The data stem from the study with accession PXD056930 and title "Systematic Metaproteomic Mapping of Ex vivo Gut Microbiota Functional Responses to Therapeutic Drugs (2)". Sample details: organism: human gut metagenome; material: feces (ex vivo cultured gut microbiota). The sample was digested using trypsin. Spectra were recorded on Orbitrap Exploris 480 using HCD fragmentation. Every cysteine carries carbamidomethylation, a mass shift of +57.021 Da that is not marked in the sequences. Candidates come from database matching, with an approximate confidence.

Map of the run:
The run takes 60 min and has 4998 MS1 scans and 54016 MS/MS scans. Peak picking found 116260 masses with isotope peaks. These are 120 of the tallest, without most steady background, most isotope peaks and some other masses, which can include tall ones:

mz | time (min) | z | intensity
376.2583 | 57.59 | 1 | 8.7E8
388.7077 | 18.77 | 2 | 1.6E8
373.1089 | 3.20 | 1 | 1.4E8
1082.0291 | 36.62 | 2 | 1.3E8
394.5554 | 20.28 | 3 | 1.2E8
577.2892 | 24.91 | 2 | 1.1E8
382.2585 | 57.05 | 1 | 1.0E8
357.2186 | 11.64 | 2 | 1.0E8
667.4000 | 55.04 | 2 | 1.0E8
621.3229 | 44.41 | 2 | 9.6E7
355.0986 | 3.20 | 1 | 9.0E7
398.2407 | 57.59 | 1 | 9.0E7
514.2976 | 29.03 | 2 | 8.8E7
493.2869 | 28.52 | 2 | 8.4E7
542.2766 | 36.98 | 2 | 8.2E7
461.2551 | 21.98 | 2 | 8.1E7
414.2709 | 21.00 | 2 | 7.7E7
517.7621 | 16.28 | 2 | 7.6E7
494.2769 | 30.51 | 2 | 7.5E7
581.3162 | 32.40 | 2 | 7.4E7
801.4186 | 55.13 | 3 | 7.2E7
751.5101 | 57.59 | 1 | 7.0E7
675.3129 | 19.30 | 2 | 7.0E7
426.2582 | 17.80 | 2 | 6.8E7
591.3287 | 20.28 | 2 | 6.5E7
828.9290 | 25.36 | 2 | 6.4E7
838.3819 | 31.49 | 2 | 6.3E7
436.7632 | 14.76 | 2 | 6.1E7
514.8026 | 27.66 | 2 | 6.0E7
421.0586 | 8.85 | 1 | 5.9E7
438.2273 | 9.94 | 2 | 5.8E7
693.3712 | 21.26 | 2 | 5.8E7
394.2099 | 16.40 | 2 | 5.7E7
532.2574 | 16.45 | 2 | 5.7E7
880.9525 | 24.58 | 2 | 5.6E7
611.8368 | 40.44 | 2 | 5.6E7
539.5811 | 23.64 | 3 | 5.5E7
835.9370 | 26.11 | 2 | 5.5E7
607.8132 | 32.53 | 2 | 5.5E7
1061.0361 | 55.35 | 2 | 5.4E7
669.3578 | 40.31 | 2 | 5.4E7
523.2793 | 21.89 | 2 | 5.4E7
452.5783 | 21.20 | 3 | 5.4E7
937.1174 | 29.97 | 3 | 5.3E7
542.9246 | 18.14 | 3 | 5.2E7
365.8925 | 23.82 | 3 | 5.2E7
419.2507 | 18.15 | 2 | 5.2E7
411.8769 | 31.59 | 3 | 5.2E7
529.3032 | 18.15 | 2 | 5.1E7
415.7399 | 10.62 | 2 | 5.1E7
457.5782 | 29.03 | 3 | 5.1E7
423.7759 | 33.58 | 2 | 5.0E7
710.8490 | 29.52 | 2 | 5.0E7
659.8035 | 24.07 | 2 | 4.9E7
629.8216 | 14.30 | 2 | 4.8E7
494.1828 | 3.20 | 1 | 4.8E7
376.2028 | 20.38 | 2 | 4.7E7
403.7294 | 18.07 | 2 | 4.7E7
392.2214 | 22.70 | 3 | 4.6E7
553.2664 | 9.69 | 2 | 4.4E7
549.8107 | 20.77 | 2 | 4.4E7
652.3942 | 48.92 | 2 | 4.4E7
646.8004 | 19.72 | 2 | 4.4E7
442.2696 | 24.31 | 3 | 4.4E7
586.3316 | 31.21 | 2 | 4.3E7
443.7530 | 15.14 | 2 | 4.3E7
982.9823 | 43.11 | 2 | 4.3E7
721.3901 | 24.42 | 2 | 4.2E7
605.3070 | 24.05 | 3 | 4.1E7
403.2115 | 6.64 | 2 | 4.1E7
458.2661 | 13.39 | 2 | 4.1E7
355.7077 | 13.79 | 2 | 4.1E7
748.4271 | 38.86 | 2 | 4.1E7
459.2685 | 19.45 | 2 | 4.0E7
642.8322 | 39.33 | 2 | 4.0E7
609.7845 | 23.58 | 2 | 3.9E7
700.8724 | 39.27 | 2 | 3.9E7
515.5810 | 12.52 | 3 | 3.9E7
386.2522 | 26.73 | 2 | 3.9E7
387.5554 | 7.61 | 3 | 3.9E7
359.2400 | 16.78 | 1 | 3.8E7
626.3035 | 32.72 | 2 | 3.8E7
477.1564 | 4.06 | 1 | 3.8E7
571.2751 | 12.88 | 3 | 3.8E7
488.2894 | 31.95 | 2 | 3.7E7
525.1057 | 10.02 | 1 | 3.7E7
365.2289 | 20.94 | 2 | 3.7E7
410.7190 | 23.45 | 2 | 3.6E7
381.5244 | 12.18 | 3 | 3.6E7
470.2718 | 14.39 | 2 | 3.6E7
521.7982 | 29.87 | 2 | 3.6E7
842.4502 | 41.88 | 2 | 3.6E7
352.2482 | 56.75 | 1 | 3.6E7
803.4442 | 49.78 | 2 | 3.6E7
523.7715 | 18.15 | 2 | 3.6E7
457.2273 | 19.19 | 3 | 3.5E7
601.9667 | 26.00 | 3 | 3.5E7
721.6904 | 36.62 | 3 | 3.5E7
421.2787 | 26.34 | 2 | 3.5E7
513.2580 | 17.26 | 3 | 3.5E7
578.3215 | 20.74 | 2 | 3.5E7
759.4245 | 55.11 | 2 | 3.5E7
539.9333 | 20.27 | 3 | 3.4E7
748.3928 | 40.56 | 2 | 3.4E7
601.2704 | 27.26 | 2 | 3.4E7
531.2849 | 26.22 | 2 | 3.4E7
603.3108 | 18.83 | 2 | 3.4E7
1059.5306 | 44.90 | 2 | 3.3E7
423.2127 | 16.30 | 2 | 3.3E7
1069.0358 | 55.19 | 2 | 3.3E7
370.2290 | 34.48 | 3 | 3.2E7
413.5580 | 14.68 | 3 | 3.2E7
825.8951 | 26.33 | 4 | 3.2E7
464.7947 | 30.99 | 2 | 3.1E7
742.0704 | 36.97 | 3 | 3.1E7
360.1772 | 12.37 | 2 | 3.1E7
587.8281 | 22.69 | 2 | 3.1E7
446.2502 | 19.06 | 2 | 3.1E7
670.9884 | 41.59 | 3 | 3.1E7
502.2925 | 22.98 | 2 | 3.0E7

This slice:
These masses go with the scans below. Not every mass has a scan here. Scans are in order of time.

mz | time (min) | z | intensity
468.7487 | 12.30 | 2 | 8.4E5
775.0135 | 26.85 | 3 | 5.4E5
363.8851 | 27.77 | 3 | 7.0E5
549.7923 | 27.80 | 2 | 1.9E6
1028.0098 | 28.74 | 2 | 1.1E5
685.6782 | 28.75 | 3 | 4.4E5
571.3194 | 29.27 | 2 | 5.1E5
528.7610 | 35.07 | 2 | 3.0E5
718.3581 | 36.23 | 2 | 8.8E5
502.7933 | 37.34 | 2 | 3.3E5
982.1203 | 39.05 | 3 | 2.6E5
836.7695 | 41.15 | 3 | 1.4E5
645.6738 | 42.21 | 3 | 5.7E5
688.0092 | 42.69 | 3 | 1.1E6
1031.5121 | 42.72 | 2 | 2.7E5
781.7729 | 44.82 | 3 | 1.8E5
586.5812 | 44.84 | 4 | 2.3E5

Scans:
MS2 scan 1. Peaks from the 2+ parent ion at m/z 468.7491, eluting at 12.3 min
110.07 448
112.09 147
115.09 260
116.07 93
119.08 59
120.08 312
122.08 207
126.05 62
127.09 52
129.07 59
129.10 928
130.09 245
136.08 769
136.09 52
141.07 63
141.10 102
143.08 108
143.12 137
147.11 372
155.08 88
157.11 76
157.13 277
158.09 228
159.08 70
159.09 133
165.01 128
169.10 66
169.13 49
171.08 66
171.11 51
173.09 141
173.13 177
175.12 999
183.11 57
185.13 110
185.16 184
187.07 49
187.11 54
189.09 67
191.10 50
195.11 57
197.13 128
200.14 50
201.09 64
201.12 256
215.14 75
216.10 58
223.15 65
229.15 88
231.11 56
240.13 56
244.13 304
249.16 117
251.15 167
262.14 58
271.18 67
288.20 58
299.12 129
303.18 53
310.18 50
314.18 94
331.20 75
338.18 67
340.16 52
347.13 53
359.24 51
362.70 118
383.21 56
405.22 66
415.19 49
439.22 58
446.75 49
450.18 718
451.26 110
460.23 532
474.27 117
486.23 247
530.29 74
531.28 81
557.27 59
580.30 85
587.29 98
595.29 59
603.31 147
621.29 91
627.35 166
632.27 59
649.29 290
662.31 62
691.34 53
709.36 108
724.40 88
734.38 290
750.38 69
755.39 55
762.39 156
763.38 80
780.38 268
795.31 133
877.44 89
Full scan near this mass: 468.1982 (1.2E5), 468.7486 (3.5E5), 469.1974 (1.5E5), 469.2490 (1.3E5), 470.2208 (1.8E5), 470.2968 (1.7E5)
Matched peaks:
| m/z | ion |
|---|---|
| 112.09 | immonium R-NH3 |
| 136.08 | immonium Y |
| 157.11 | y1-H2O |
| 158.09 | y1-NH3 |
| 175.12 | y1 |
| 271.18 | y2-NH3 |
| 288.20 | y2 |
| 340.16 | b3-NH3 |
| 451.26 | y3 |
| 460.23 | p-NH3^2 |
| 486.23 | b4 |
| 580.30 | y4 |
| 621.29 | a5 |
| 632.27 | b5-NH3 |
| 649.29 | b5 |
| 691.34 | y5-H2O |
| 709.36 | y5 |
| 780.38 | y6 |
Best candidate: RAEEYLR (prob. 99%)

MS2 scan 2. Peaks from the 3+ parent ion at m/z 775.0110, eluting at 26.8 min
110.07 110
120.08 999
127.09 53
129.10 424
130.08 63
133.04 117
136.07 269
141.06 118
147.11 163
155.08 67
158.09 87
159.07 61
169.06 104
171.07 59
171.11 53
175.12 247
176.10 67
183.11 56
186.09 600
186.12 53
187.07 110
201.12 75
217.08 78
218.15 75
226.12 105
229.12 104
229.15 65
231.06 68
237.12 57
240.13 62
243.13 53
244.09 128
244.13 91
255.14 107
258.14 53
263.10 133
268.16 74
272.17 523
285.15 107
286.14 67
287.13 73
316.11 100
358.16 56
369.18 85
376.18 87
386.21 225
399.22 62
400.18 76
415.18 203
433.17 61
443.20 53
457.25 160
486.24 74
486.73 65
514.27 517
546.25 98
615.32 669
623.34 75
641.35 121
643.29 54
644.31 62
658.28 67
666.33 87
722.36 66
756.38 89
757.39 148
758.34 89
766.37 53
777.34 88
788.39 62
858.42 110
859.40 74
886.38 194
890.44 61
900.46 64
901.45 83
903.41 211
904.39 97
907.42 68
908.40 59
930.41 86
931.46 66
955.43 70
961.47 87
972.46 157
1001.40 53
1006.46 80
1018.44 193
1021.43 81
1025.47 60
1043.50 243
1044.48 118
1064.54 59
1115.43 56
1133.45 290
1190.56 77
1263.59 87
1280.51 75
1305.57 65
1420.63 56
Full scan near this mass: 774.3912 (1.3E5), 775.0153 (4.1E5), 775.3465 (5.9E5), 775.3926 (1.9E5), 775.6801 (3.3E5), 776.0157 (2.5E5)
Matched peaks:
| m/z | ion |
|---|---|
| 120.08 | immonium F |
| 133.04 | immonium C(cam) |
| 141.06 | internal TG-H2O |
| 158.09 | a2 |
| 159.07 | internal TG |
| 169.06 | b2-NH3 |
| 175.12 | y1 |
| 183.11 | internal LS-H2O |
| 186.09 | b2 |
| 187.07 | internal DA |
| 201.12 | internal LS |
| 217.08 | internal SE |
| 231.06 | internal DD |
| 244.09 | internal DQ |
| 244.13 | internal DK |
| 255.14 | y2-NH3 |
| 263.10 | internal FD |
| 272.17 | y2 |
| 285.15 | b3 |
| 316.11 | internal EDA |
| 369.18 | y3-NH3 |
| 386.21 | y3 |
| 400.18 | b4 |
| 443.20 | y8-H2O^2 |
| 457.25 | y4 |
| 486.73 | b9^2 |
| 514.27 | y5 |
| 615.32 | y6 |
| 623.34 | b6-H2O |
| 641.35 | b6 |
| 644.31 | b12-H2O^2 |
| 758.34 | y7-NH3 |
| 886.38 | y8-NH3 |
| 903.41 | y8 |
| 955.43 | b9-NH3 |
| 972.46 | b9 |
| 1001.40 | y9-NH3 |
| 1018.44 | y9 |
| 1025.47 | b10-H2O |
| 1043.50 | b10 |
| 1115.43 | y10-H2O |
| 1133.45 | y10 |
| 1190.56 | b11 |
| 1280.51 | y11 |
| 1305.57 | b12 |
| 1420.63 | b13 |
Best candidate: ANVDKLSEDAFDDQCTGANPR (prob. 99%)

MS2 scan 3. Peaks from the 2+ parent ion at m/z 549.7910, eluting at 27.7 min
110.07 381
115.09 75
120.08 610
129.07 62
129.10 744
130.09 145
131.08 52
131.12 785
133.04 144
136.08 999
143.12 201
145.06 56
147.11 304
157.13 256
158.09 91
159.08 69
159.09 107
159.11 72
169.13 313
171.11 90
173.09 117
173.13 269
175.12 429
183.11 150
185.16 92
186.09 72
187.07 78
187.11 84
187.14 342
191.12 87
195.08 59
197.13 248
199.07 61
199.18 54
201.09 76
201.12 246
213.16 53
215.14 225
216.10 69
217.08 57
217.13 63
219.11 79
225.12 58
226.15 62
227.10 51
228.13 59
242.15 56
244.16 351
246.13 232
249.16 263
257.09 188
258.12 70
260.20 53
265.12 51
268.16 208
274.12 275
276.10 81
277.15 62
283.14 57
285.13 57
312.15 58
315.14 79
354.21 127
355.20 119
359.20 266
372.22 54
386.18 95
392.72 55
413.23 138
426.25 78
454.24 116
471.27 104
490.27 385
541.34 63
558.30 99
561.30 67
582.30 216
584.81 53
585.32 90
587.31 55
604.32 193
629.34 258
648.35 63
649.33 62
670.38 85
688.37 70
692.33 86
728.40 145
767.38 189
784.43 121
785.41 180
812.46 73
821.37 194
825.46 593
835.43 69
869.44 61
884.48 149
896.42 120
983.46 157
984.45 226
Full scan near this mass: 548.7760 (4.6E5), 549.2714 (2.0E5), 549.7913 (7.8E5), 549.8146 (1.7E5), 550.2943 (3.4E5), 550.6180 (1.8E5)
Matched peaks:
| m/z | ion |
|---|---|
| 129.10 | y1-H2O |
| 130.09 | y1-NH3 |
| 133.04 | immonium C(cam) |
| 147.11 | y1 |
| 159.09 | immonium W |
| 226.15 | y2-H2O |
| 244.16 | y2 |
| 246.13 | a2 |
| 274.12 | b2 |
| 354.21 | y3-H2O |
| 355.20 | y3-NH3 |
| 372.22 | y3 |
| 413.23 | y7^2 |
| 558.30 | y4 |
| 629.34 | y5 |
| 728.40 | y6 |
| 825.46 | y7 |
Best candidate: ICPVAWQPK (prob. 99%)

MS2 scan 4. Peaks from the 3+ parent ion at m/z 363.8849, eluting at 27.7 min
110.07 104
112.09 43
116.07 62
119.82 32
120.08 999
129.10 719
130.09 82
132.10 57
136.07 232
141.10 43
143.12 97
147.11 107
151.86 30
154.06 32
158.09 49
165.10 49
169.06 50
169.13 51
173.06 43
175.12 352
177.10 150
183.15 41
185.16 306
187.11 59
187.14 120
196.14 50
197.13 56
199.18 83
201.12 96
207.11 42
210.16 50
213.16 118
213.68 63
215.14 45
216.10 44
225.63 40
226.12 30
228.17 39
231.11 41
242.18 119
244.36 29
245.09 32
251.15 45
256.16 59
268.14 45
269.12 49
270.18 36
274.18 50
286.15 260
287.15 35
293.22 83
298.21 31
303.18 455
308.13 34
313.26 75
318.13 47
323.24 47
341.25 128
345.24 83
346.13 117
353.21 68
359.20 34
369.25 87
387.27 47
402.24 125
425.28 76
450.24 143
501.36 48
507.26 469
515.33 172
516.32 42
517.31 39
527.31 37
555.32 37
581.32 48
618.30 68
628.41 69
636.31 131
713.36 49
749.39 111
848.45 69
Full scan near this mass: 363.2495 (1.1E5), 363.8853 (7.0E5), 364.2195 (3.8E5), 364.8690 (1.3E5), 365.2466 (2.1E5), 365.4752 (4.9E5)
Matched peaks:
| m/z | ion |
|---|---|
| 112.09 | immonium R-NH3 |
| 120.08 | immonium F |
| 158.09 | y1-NH3 |
| 175.12 | y1 |
| 185.16 | internal VL-CO |
| 213.16 | internal VL |
| 225.63 | y3^2 |
| 228.17 | internal KV |
| 242.18 | b2 |
| 286.15 | y2-NH3 |
| 303.18 | y2 |
| 313.26 | a3 |
| 323.24 | b3-H2O |
| 341.25 | b3 |
| 450.24 | y3 |
| 507.26 | y4 |
| 618.30 | y5-H2O |
| 636.31 | y5 |
| 749.39 | y6 |
Best candidate: LKVLEGFQR (prob. 99%)

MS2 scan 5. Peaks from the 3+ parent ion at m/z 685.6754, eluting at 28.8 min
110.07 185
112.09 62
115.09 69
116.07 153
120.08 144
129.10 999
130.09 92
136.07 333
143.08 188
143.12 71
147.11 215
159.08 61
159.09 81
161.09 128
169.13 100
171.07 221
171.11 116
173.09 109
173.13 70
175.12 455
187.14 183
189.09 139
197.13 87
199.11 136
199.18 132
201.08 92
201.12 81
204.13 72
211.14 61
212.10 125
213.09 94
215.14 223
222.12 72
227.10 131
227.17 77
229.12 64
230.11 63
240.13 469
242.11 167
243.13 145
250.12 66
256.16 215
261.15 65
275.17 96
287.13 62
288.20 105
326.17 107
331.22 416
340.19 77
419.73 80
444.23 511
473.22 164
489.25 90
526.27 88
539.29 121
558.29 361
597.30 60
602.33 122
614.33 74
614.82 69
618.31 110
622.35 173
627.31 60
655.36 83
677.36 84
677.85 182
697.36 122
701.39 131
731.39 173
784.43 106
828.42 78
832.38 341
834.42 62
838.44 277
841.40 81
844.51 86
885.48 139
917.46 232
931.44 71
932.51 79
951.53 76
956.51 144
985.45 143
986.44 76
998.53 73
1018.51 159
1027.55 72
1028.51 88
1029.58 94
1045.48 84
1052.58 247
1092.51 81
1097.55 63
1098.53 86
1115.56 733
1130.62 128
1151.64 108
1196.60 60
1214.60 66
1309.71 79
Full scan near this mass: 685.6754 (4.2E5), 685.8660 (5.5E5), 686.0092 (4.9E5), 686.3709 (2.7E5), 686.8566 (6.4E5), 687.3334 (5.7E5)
Matched peaks:
| m/z | ion |
|---|---|
| 110.07 | immonium H |
| 112.09 | immonium R-NH3 |
| 161.09 | a2 |
| 171.07 | b2-H2O |
| 175.12 | y1 |
| 189.09 | b2 |
| 242.11 | b3-H2O |
| 287.13 | y2-NH3 |
| 419.73 | y7^2 |
| 602.33 | y5 |
| 655.36 | y12^2 |
| 701.39 | y6 |
| 838.44 | y7 |
| 951.53 | y8 |
| 1052.58 | y9 |
| 1151.64 | y10 |
| 1309.71 | y12 |
Best candidate: STAEDNQSAVTIHVLQGER (prob. 99%)

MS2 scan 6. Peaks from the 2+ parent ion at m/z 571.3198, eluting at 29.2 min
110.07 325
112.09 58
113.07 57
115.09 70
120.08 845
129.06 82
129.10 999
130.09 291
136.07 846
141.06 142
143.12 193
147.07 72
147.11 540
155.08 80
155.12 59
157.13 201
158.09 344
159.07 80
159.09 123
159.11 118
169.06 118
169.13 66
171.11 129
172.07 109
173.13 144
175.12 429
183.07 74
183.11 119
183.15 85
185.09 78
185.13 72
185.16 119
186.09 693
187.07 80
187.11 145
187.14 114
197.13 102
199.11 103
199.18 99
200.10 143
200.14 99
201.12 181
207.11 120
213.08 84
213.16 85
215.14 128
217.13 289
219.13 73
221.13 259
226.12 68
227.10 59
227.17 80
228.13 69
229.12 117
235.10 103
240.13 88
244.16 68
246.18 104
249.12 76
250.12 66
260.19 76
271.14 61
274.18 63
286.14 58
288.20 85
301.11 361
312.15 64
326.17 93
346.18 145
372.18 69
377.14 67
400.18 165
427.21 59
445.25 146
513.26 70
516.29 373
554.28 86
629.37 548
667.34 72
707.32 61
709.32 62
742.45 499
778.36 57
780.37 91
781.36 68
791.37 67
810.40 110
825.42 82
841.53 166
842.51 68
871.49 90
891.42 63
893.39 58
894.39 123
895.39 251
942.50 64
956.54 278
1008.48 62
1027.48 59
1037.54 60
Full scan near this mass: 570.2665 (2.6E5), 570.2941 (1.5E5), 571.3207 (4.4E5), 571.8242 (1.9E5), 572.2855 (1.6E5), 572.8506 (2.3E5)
Matched peaks:
| m/z | ion |
|---|---|
| 112.09 | immonium R-NH3 |
| 158.09 | a2 |
| 169.06 | b2-NH3 |
| 172.07 | internal GGG |
| 175.12 | y1 |
| 186.09 | b2 |
| 228.13 | internal AVG |
| 271.14 | internal VGGG |
| 286.14 | internal ADV |
| 301.11 | b3 |
| 346.18 | y4 |
| 372.18 | a4 |
| 400.18 | b4 |
| 445.25 | y5 |
| 513.26 | b5 |
| 516.29 | y6 |
| 629.37 | y7 |
| 742.45 | y8 |
| 841.53 | y9 |
| 956.54 | y10 |
Best candidate: NADVILAVGGGR (prob. 99%)

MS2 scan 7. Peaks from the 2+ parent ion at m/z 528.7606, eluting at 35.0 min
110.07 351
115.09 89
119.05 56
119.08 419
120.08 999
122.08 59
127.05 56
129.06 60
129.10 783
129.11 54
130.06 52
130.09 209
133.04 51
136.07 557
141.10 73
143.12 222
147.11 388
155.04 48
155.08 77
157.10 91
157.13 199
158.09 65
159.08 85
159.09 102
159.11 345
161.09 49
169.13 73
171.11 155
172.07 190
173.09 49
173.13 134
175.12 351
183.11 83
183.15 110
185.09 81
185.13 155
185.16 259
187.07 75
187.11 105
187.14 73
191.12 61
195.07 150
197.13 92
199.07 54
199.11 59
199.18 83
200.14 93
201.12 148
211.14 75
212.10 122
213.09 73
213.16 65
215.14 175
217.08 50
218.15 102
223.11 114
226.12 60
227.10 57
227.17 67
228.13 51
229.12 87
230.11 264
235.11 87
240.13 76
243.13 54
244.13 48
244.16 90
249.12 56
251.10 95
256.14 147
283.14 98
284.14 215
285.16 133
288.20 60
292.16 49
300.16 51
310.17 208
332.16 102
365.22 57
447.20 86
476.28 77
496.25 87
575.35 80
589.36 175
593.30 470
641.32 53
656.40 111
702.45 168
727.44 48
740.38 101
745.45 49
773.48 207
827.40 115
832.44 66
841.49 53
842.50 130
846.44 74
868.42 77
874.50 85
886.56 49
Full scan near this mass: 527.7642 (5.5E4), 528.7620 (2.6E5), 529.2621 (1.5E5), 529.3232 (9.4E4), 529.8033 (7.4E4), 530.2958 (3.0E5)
Matched peaks:
| m/z | ion |
|---|---|
| 120.08 | immonium F |
| 129.10 | y1-H2O |
| 130.09 | y1-NH3 |
| 136.07 | immonium Y |
| 147.11 | y1 |
| 159.09 | immonium W |
| 212.10 | b2-H2O |
| 213.09 | b2-NH3 |
| 230.11 | b2 |
| 292.16 | y2-H2O |
| 310.17 | y2 |
| 332.16 | internal SFP |
| 447.20 | internal PWY |
| 496.25 | y3 |
| 593.30 | y4 |
| 740.38 | y5 |
| 827.40 | y6 |
Best candidate: TQSFPWYK (prob. 95%)

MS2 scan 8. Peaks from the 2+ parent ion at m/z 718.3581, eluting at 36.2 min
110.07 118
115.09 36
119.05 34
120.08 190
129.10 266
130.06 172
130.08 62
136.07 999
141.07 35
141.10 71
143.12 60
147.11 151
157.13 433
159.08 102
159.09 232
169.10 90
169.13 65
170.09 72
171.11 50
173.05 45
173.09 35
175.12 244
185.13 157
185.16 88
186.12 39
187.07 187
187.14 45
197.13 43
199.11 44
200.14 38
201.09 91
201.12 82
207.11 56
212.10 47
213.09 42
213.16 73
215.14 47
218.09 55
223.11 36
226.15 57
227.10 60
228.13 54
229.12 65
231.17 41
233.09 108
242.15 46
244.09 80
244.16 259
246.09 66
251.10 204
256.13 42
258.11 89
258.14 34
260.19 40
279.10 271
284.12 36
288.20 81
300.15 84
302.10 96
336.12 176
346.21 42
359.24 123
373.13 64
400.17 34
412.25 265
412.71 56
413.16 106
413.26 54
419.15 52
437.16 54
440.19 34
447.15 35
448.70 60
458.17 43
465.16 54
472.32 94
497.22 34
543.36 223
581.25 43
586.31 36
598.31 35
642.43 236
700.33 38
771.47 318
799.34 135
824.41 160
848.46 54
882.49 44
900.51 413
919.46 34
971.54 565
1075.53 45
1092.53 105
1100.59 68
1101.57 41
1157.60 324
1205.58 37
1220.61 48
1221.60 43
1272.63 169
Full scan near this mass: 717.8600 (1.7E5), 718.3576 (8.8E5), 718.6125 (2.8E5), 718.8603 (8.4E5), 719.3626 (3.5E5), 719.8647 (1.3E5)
Matched peaks:
| m/z | ion |
|---|---|
| 136.07 | immonium Y |
| 143.12 | internal VA-CO |
| 157.13 | internal AL-CO |
| 159.08 | internal GE-CO |
| 171.11 | internal VA |
| 173.05 | internal DG |
| 173.09 | internal EA-CO |
| 175.12 | y1 |
| 185.13 | internal AL |
| 187.07 | internal GE |
| 201.09 | internal EA |
| 201.12 | internal EV-CO |
| 229.12 | internal EV |
| 251.10 | a2 |
| 258.11 | internal GEA |
| 279.10 | b2 |
| 288.20 | y2 |
| 300.15 | internal EVA |
| 302.10 | internal DGE |
| 336.12 | b3 |
| 359.24 | y3 |
| 373.13 | internal DGEA |
| 447.15 | b4-H2O |
| 465.16 | b4 |
| 472.32 | y4 |
| 543.36 | y5 |
| 642.43 | y6 |
| 771.47 | y7 |
| 900.51 | y8 |
| 971.54 | y9 |
| 1100.59 | y10 |
| 1157.60 | y11 |
| 1272.63 | y12 |
Best candidate: YDGEAEEVALAIR (prob. 99%)

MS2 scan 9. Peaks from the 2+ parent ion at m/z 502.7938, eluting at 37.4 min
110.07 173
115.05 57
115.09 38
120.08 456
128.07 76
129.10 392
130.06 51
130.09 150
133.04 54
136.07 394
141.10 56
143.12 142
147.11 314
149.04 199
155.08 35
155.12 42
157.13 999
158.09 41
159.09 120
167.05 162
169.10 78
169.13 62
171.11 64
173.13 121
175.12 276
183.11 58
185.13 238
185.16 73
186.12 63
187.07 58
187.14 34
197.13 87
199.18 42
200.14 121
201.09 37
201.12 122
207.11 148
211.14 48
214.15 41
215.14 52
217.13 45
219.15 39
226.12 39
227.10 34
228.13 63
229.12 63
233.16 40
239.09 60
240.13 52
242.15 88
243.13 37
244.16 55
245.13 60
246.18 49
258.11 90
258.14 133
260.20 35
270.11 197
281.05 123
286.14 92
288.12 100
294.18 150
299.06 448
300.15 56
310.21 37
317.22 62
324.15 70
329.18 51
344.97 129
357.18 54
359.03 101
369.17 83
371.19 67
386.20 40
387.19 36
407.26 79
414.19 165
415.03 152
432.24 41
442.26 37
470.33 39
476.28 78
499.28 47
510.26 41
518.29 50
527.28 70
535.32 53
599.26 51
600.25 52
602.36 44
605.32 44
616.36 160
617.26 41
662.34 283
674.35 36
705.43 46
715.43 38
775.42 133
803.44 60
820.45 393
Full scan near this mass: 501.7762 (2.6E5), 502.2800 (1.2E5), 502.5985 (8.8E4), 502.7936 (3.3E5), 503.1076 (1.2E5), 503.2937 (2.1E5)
Matched peaks:
| m/z | ion |
|---|---|
| 120.08 | immonium F |
| 129.10 | y1-H2O |
| 130.09 | y1-NH3 |
| 147.11 | y1 |
| 157.13 | a2 |
| 185.13 | b2 |
| 286.14 | internal LN[Deamidated]G |
| 294.18 | y2 |
| 300.15 | b3 |
| 329.18 | a4 |
| 357.18 | b4 |
| 407.26 | y3 |
| 414.19 | internal N[Deamidated]GIQ |
| 518.29 | y4-NH3 |
| 535.32 | y4 |
| 705.43 | y6 |
| 820.45 | y7 |
Best candidate: ALN[Deamidated]GIQIFK (prob. 99%)

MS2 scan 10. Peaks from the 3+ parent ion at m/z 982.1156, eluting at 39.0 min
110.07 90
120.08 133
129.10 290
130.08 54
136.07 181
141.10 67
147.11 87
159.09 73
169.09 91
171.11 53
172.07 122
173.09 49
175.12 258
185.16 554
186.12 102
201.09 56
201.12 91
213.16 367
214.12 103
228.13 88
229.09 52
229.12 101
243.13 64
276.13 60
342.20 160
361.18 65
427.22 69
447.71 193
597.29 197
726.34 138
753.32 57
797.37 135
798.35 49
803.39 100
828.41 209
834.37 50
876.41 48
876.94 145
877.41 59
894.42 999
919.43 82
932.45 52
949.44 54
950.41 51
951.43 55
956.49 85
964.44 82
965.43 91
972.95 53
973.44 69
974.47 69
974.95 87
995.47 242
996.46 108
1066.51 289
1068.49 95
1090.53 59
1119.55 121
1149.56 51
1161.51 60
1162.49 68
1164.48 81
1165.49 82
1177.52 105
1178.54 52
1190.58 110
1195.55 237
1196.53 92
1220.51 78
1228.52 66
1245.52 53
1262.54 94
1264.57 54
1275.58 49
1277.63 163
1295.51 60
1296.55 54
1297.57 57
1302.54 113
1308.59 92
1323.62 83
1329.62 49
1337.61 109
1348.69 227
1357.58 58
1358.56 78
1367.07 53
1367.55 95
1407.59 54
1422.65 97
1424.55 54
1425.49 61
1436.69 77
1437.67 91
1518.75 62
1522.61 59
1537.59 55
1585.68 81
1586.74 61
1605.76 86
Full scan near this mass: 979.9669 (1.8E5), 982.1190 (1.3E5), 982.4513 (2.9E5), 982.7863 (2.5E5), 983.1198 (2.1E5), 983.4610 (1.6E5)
Matched peaks:
| m/z | ion |
|---|---|
| 110.07 | immonium H |
| 120.08 | immonium F |
| 136.07 | immonium Y |
| 141.10 | internal PA-CO |
| 169.09 | internal PA |
| 173.09 | internal AT |
| 175.12 | y1 |
| 185.16 | a2 |
| 201.09 | internal EA |
| 201.12 | internal VE-CO |
| 213.16 | b2 |
| 228.13 | internal NL |
| 229.12 | internal VE |
| 243.13 | internal LE |
| 276.13 | internal FQ |
| 342.20 | b3 |
| 447.71 | y8^2 |
| 597.29 | y5 |
| 726.34 | y6 |
| 797.37 | y7 |
| 876.41 | y8-H2O |
| 877.41 | y8-NH3 |
| 894.42 | y8 |
| 995.47 | y9 |
| 1066.51 | y10 |
| 1164.48 | y20^2 |
| 1165.49 | b20-H2O^2 |
| 1195.55 | y11 |
| 1228.52 | b10 |
| 1357.58 | y23-H2O^2 |
| 1407.59 | y24-NH3^2 |
Best candidate: LVEFQEETDHMYNLEATPAEGTTYR (prob. 99%)

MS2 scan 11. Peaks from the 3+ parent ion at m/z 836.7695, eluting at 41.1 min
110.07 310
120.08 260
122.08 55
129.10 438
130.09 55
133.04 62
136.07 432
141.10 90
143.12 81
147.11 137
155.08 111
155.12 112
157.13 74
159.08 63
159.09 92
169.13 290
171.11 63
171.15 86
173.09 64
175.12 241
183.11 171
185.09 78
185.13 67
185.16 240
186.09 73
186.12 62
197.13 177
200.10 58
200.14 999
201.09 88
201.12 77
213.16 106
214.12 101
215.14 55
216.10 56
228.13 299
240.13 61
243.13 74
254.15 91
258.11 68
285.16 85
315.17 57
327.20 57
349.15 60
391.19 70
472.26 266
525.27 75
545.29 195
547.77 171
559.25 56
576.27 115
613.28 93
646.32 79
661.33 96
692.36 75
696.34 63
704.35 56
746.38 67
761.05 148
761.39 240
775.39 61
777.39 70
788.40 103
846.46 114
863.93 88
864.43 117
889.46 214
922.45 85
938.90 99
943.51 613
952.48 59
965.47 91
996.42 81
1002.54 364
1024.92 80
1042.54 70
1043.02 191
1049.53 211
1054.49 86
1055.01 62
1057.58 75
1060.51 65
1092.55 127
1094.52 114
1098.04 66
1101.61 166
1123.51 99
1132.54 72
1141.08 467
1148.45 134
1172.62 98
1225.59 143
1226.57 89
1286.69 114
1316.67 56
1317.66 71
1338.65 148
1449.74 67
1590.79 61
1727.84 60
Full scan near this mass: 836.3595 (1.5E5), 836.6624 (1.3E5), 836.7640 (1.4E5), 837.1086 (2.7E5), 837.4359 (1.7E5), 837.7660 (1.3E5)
Matched peaks:
| m/z | ion |
|---|---|
| 110.07 | immonium H |
| 133.04 | immonium C(cam) |
| 175.12 | y1 |
| 200.14 | a2 |
| 228.13 | b2 |
| 254.15 | internal PVG |
| 472.26 | y9^2 |
| 661.33 | y6 |
| 761.05 | y21^3 |
| 761.39 | y21^3 M+1 |
| 846.46 | y8 |
| 863.93 | y15^2 |
| 864.43 | y15^2 M+1 |
| 943.51 | y9 |
| 1043.02 | y19^2 |
| 1092.55 | y20^2 |
| 1141.08 | y21^2 |
| 1316.67 | y12 |
Best candidate: NIPVGSTIHCIEMLPGKGAQMVR (prob. 90%)

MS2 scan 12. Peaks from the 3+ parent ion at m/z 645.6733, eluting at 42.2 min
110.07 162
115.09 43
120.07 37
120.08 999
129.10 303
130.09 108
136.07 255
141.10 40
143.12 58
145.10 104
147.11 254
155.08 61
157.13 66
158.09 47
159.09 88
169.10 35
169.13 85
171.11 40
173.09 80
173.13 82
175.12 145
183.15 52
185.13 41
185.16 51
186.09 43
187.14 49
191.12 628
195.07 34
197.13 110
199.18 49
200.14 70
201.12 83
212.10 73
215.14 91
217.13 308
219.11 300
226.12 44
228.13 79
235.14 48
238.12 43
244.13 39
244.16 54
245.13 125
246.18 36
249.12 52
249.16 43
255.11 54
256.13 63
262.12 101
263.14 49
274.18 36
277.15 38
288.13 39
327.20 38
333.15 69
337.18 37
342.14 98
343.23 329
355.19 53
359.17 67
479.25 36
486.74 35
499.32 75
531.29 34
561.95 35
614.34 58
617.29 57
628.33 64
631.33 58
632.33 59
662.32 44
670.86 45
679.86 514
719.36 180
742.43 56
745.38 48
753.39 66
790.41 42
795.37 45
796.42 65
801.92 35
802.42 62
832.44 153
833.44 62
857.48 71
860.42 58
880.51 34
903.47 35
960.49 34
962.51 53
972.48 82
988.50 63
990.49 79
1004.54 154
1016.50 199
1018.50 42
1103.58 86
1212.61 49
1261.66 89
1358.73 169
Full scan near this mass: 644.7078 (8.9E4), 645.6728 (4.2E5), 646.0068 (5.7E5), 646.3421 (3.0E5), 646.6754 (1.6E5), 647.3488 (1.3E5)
Matched peaks:
| m/z | ion |
|---|---|
| 120.08 | immonium F |
| 129.10 | y1-H2O |
| 130.09 | y1-NH3 |
| 147.11 | y1 |
| 155.08 | internal PG |
| 169.13 | internal VP-CO |
| 173.13 | internal TV-CO |
| 191.12 | a2 |
| 197.13 | internal VP |
| 201.12 | internal TV |
| 212.10 | internal NP |
| 217.13 | internal PF-CO |
| 219.11 | b2 |
| 238.12 | internal PGT-H2O |
| 244.13 | internal DK |
| 245.13 | internal PF |
| 246.18 | y2 |
| 256.13 | internal PGT |
| 262.12 | internal FN |
| 333.15 | b3 |
| 343.23 | y3 |
| 355.19 | internal PGTV |
| 359.17 | internal FNP |
| 499.32 | y5 |
| 614.34 | y6 |
| 617.29 | internal PGTVFD |
| 631.33 | y12^2 |
| 670.86 | y13-H2O^2 |
| 679.86 | y13^2 |
| 742.43 | y7 |
| 753.39 | y14^2 |
| 801.92 | y15^2 |
| 802.42 | y15^2 M+1 |
| 857.48 | y8 |
| 1004.54 | y9 |
| 1103.58 | y10 |
| 1261.66 | y12 |
| 1358.73 | y13 |
Best candidate: AFNPFPGTVFDKDGVPVK (prob. 99%)

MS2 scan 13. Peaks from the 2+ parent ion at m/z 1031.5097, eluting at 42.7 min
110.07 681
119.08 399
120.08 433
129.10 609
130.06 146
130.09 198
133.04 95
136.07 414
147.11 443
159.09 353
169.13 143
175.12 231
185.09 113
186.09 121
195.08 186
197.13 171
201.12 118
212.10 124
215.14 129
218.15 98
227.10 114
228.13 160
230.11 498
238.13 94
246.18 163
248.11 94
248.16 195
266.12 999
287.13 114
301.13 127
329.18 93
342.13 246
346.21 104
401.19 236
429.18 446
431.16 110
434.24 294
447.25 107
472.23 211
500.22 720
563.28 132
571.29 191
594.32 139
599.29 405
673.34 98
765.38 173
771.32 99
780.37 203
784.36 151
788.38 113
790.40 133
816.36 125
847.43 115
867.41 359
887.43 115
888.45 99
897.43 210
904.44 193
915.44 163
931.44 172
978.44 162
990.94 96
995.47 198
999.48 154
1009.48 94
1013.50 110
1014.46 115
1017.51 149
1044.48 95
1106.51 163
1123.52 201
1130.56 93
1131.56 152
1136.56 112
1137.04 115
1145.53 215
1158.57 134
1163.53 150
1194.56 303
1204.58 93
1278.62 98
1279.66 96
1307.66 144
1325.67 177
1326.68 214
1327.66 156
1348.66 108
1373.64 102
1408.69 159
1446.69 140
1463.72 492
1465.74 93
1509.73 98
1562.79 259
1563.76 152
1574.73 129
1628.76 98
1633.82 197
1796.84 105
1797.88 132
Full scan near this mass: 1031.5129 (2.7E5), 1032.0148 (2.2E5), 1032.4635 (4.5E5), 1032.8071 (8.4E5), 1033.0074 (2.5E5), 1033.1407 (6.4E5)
Matched peaks:
| m/z | ion |
|---|---|
| 110.07 | immonium H |
| 120.08 | immonium F |
| 129.10 | y1-H2O |
| 130.09 | y1-NH3 |
| 136.07 | immonium Y |
| 147.11 | y1 |
| 159.09 | immonium W |
| 186.09 | internal GQ |
| 228.13 | internal NI |
| 238.13 | a3 |
| 248.11 | b3-H2O |
| 248.16 | y2 |
| 266.12 | b3 |
| 301.13 | internal HY |
| 429.18 | b4 |
| 434.24 | y3 |
| 472.23 | a5 |
| 500.22 | b5 |
| 563.28 | y4 |
| 599.29 | b6 |
| 784.36 | b8 |
| 790.40 | y6 |
| 887.43 | y7-NH3 |
| 904.44 | y7 |
| 931.44 | b9 |
| 1130.56 | a11 |
| 1131.56 | y9 |
| 1158.57 | b11 |
| 1278.62 | y10 |
| 1446.69 | y12-NH3 |
| 1463.72 | y12 |
| 1562.79 | y13 |
| 1628.76 | b15 |
| 1633.82 | y14 |
| 1796.84 | b16-H2O |
Best candidate: AGHYAVGQFNINNLEWTK (prob. 99%)

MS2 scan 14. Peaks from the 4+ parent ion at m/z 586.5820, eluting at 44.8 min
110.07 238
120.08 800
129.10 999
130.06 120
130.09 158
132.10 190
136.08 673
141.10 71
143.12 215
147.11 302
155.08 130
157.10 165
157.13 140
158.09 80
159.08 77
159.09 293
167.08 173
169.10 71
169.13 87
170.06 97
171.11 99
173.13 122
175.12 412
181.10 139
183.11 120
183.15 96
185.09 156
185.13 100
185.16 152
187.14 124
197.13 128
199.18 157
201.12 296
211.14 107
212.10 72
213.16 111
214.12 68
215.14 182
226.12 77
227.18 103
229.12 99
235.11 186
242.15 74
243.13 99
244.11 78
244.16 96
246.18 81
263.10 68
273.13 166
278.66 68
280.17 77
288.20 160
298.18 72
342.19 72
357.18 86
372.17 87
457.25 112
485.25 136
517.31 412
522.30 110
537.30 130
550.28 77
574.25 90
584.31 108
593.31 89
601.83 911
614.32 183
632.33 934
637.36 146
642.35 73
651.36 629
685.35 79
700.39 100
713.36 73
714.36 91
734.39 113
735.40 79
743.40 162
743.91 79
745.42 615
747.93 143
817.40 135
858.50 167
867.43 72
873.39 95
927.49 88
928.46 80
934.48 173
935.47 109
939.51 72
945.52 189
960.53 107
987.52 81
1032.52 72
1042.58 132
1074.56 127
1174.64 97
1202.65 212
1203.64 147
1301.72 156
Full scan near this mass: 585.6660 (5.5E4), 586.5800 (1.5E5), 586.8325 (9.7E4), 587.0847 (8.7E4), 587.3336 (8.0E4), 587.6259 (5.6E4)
Matched peaks:
| m/z | ion |
|---|---|
| 120.08 | immonium F |
| 158.09 | y1-NH3 |
| 175.12 | y1 |
| 280.17 | internal PSL-H2O |
| 288.20 | y2 |
| 298.18 | internal PSL |
| 517.31 | y4 |
| 537.30 | b10^2 |
| 593.31 | b11-NH3^2 |
| 601.83 | b11^2 |
| 614.32 | y5-H2O |
| 632.33 | y5 |
| 637.36 | y17^3 |
| 651.36 | b12^2 |
| 734.39 | b14-H2O^2 |
| 743.40 | b14^2 |
| 745.42 | y6 |
| 858.50 | y7 |
| 945.52 | y8 |
| 960.53 | b9 |
| 1042.58 | y9 |
| 1202.65 | b11 |
| 1301.72 | b12 |
Best candidate: KSFASRPSVLEVPSLLDTQLR (prob. 99%)

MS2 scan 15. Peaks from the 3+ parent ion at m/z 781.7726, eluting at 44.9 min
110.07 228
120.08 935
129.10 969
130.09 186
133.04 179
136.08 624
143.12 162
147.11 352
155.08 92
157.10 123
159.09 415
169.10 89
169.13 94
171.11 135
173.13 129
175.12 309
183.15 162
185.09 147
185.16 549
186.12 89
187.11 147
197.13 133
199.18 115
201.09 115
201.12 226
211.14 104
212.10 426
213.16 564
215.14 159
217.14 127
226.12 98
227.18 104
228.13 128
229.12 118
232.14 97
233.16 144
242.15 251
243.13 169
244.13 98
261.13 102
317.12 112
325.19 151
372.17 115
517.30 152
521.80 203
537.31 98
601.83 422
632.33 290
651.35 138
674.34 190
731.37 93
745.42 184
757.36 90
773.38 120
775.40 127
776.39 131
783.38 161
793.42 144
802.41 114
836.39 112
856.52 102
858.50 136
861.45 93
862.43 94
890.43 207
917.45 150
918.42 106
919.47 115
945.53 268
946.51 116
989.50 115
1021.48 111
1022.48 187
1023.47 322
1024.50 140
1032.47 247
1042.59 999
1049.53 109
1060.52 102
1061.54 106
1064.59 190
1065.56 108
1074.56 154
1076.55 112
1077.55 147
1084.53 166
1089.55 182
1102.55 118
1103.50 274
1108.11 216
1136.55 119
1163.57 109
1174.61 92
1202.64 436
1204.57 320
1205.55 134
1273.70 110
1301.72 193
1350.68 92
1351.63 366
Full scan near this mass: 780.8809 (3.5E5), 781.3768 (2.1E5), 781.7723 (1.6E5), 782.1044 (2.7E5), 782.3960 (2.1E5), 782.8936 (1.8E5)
Same neutral mass as scan 14, at another charge and at about the same time. Recurring here: that scan's b12^2, y1, y4, y5, y6, y7, y8 and y9.
Matched peaks:
| m/z | ion |
|---|---|
| 120.08 | immonium F |
| 175.12 | y1 |
| 517.30 | y4 |
| 521.80 | y9^2 |
| 537.31 | b10^2 |
| 601.83 | b11^2 |
| 632.33 | y5 |
| 651.35 | b12^2 |
| 745.42 | y6 |
| 858.50 | y7 |
| 861.45 | b8 |
| 945.53 | y8 |
| 946.51 | y17-H2O^2 |
| 1042.59 | y9 |
| 1064.59 | y19^2 |
| 1108.11 | y20^2 |
| 1202.64 | b11 |
| 1301.72 | b12 |
Best candidate: KSFASRPSVLEVPSLLDTQLR (prob. 99%)

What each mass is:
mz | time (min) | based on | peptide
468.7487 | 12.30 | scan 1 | RAEEYLR
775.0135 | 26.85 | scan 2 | ANVDKLSEDAFDDQCTGANPR
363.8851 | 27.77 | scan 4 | LKVLEGFQR
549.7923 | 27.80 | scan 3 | ICPVAWQPK
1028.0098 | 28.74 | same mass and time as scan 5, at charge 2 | STAEDNQSAVTIHVLQGER
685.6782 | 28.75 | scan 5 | STAEDNQSAVTIHVLQGER
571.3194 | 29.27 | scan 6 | NADVILAVGGGR
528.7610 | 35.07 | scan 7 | TQSFPWYK
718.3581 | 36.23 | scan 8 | YDGEAEEVALAIR
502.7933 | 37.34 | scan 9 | ALN[Deamidated]GIQIFK
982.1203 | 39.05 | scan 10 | LVEFQEETDHMYNLEATPAEGTTYR
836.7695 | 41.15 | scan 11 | NIPVGSTIHCIEMLPGKGAQMVR
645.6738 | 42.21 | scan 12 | AFNPFPGTVFDKDGVPVK
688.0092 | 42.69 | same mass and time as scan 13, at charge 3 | AGHYAVGQFNINNLEWTK
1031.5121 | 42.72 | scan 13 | AGHYAVGQFNINNLEWTK
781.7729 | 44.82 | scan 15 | KSFASRPSVLEVPSLLDTQLR
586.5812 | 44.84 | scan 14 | KSFASRPSVLEVPSLLDTQLR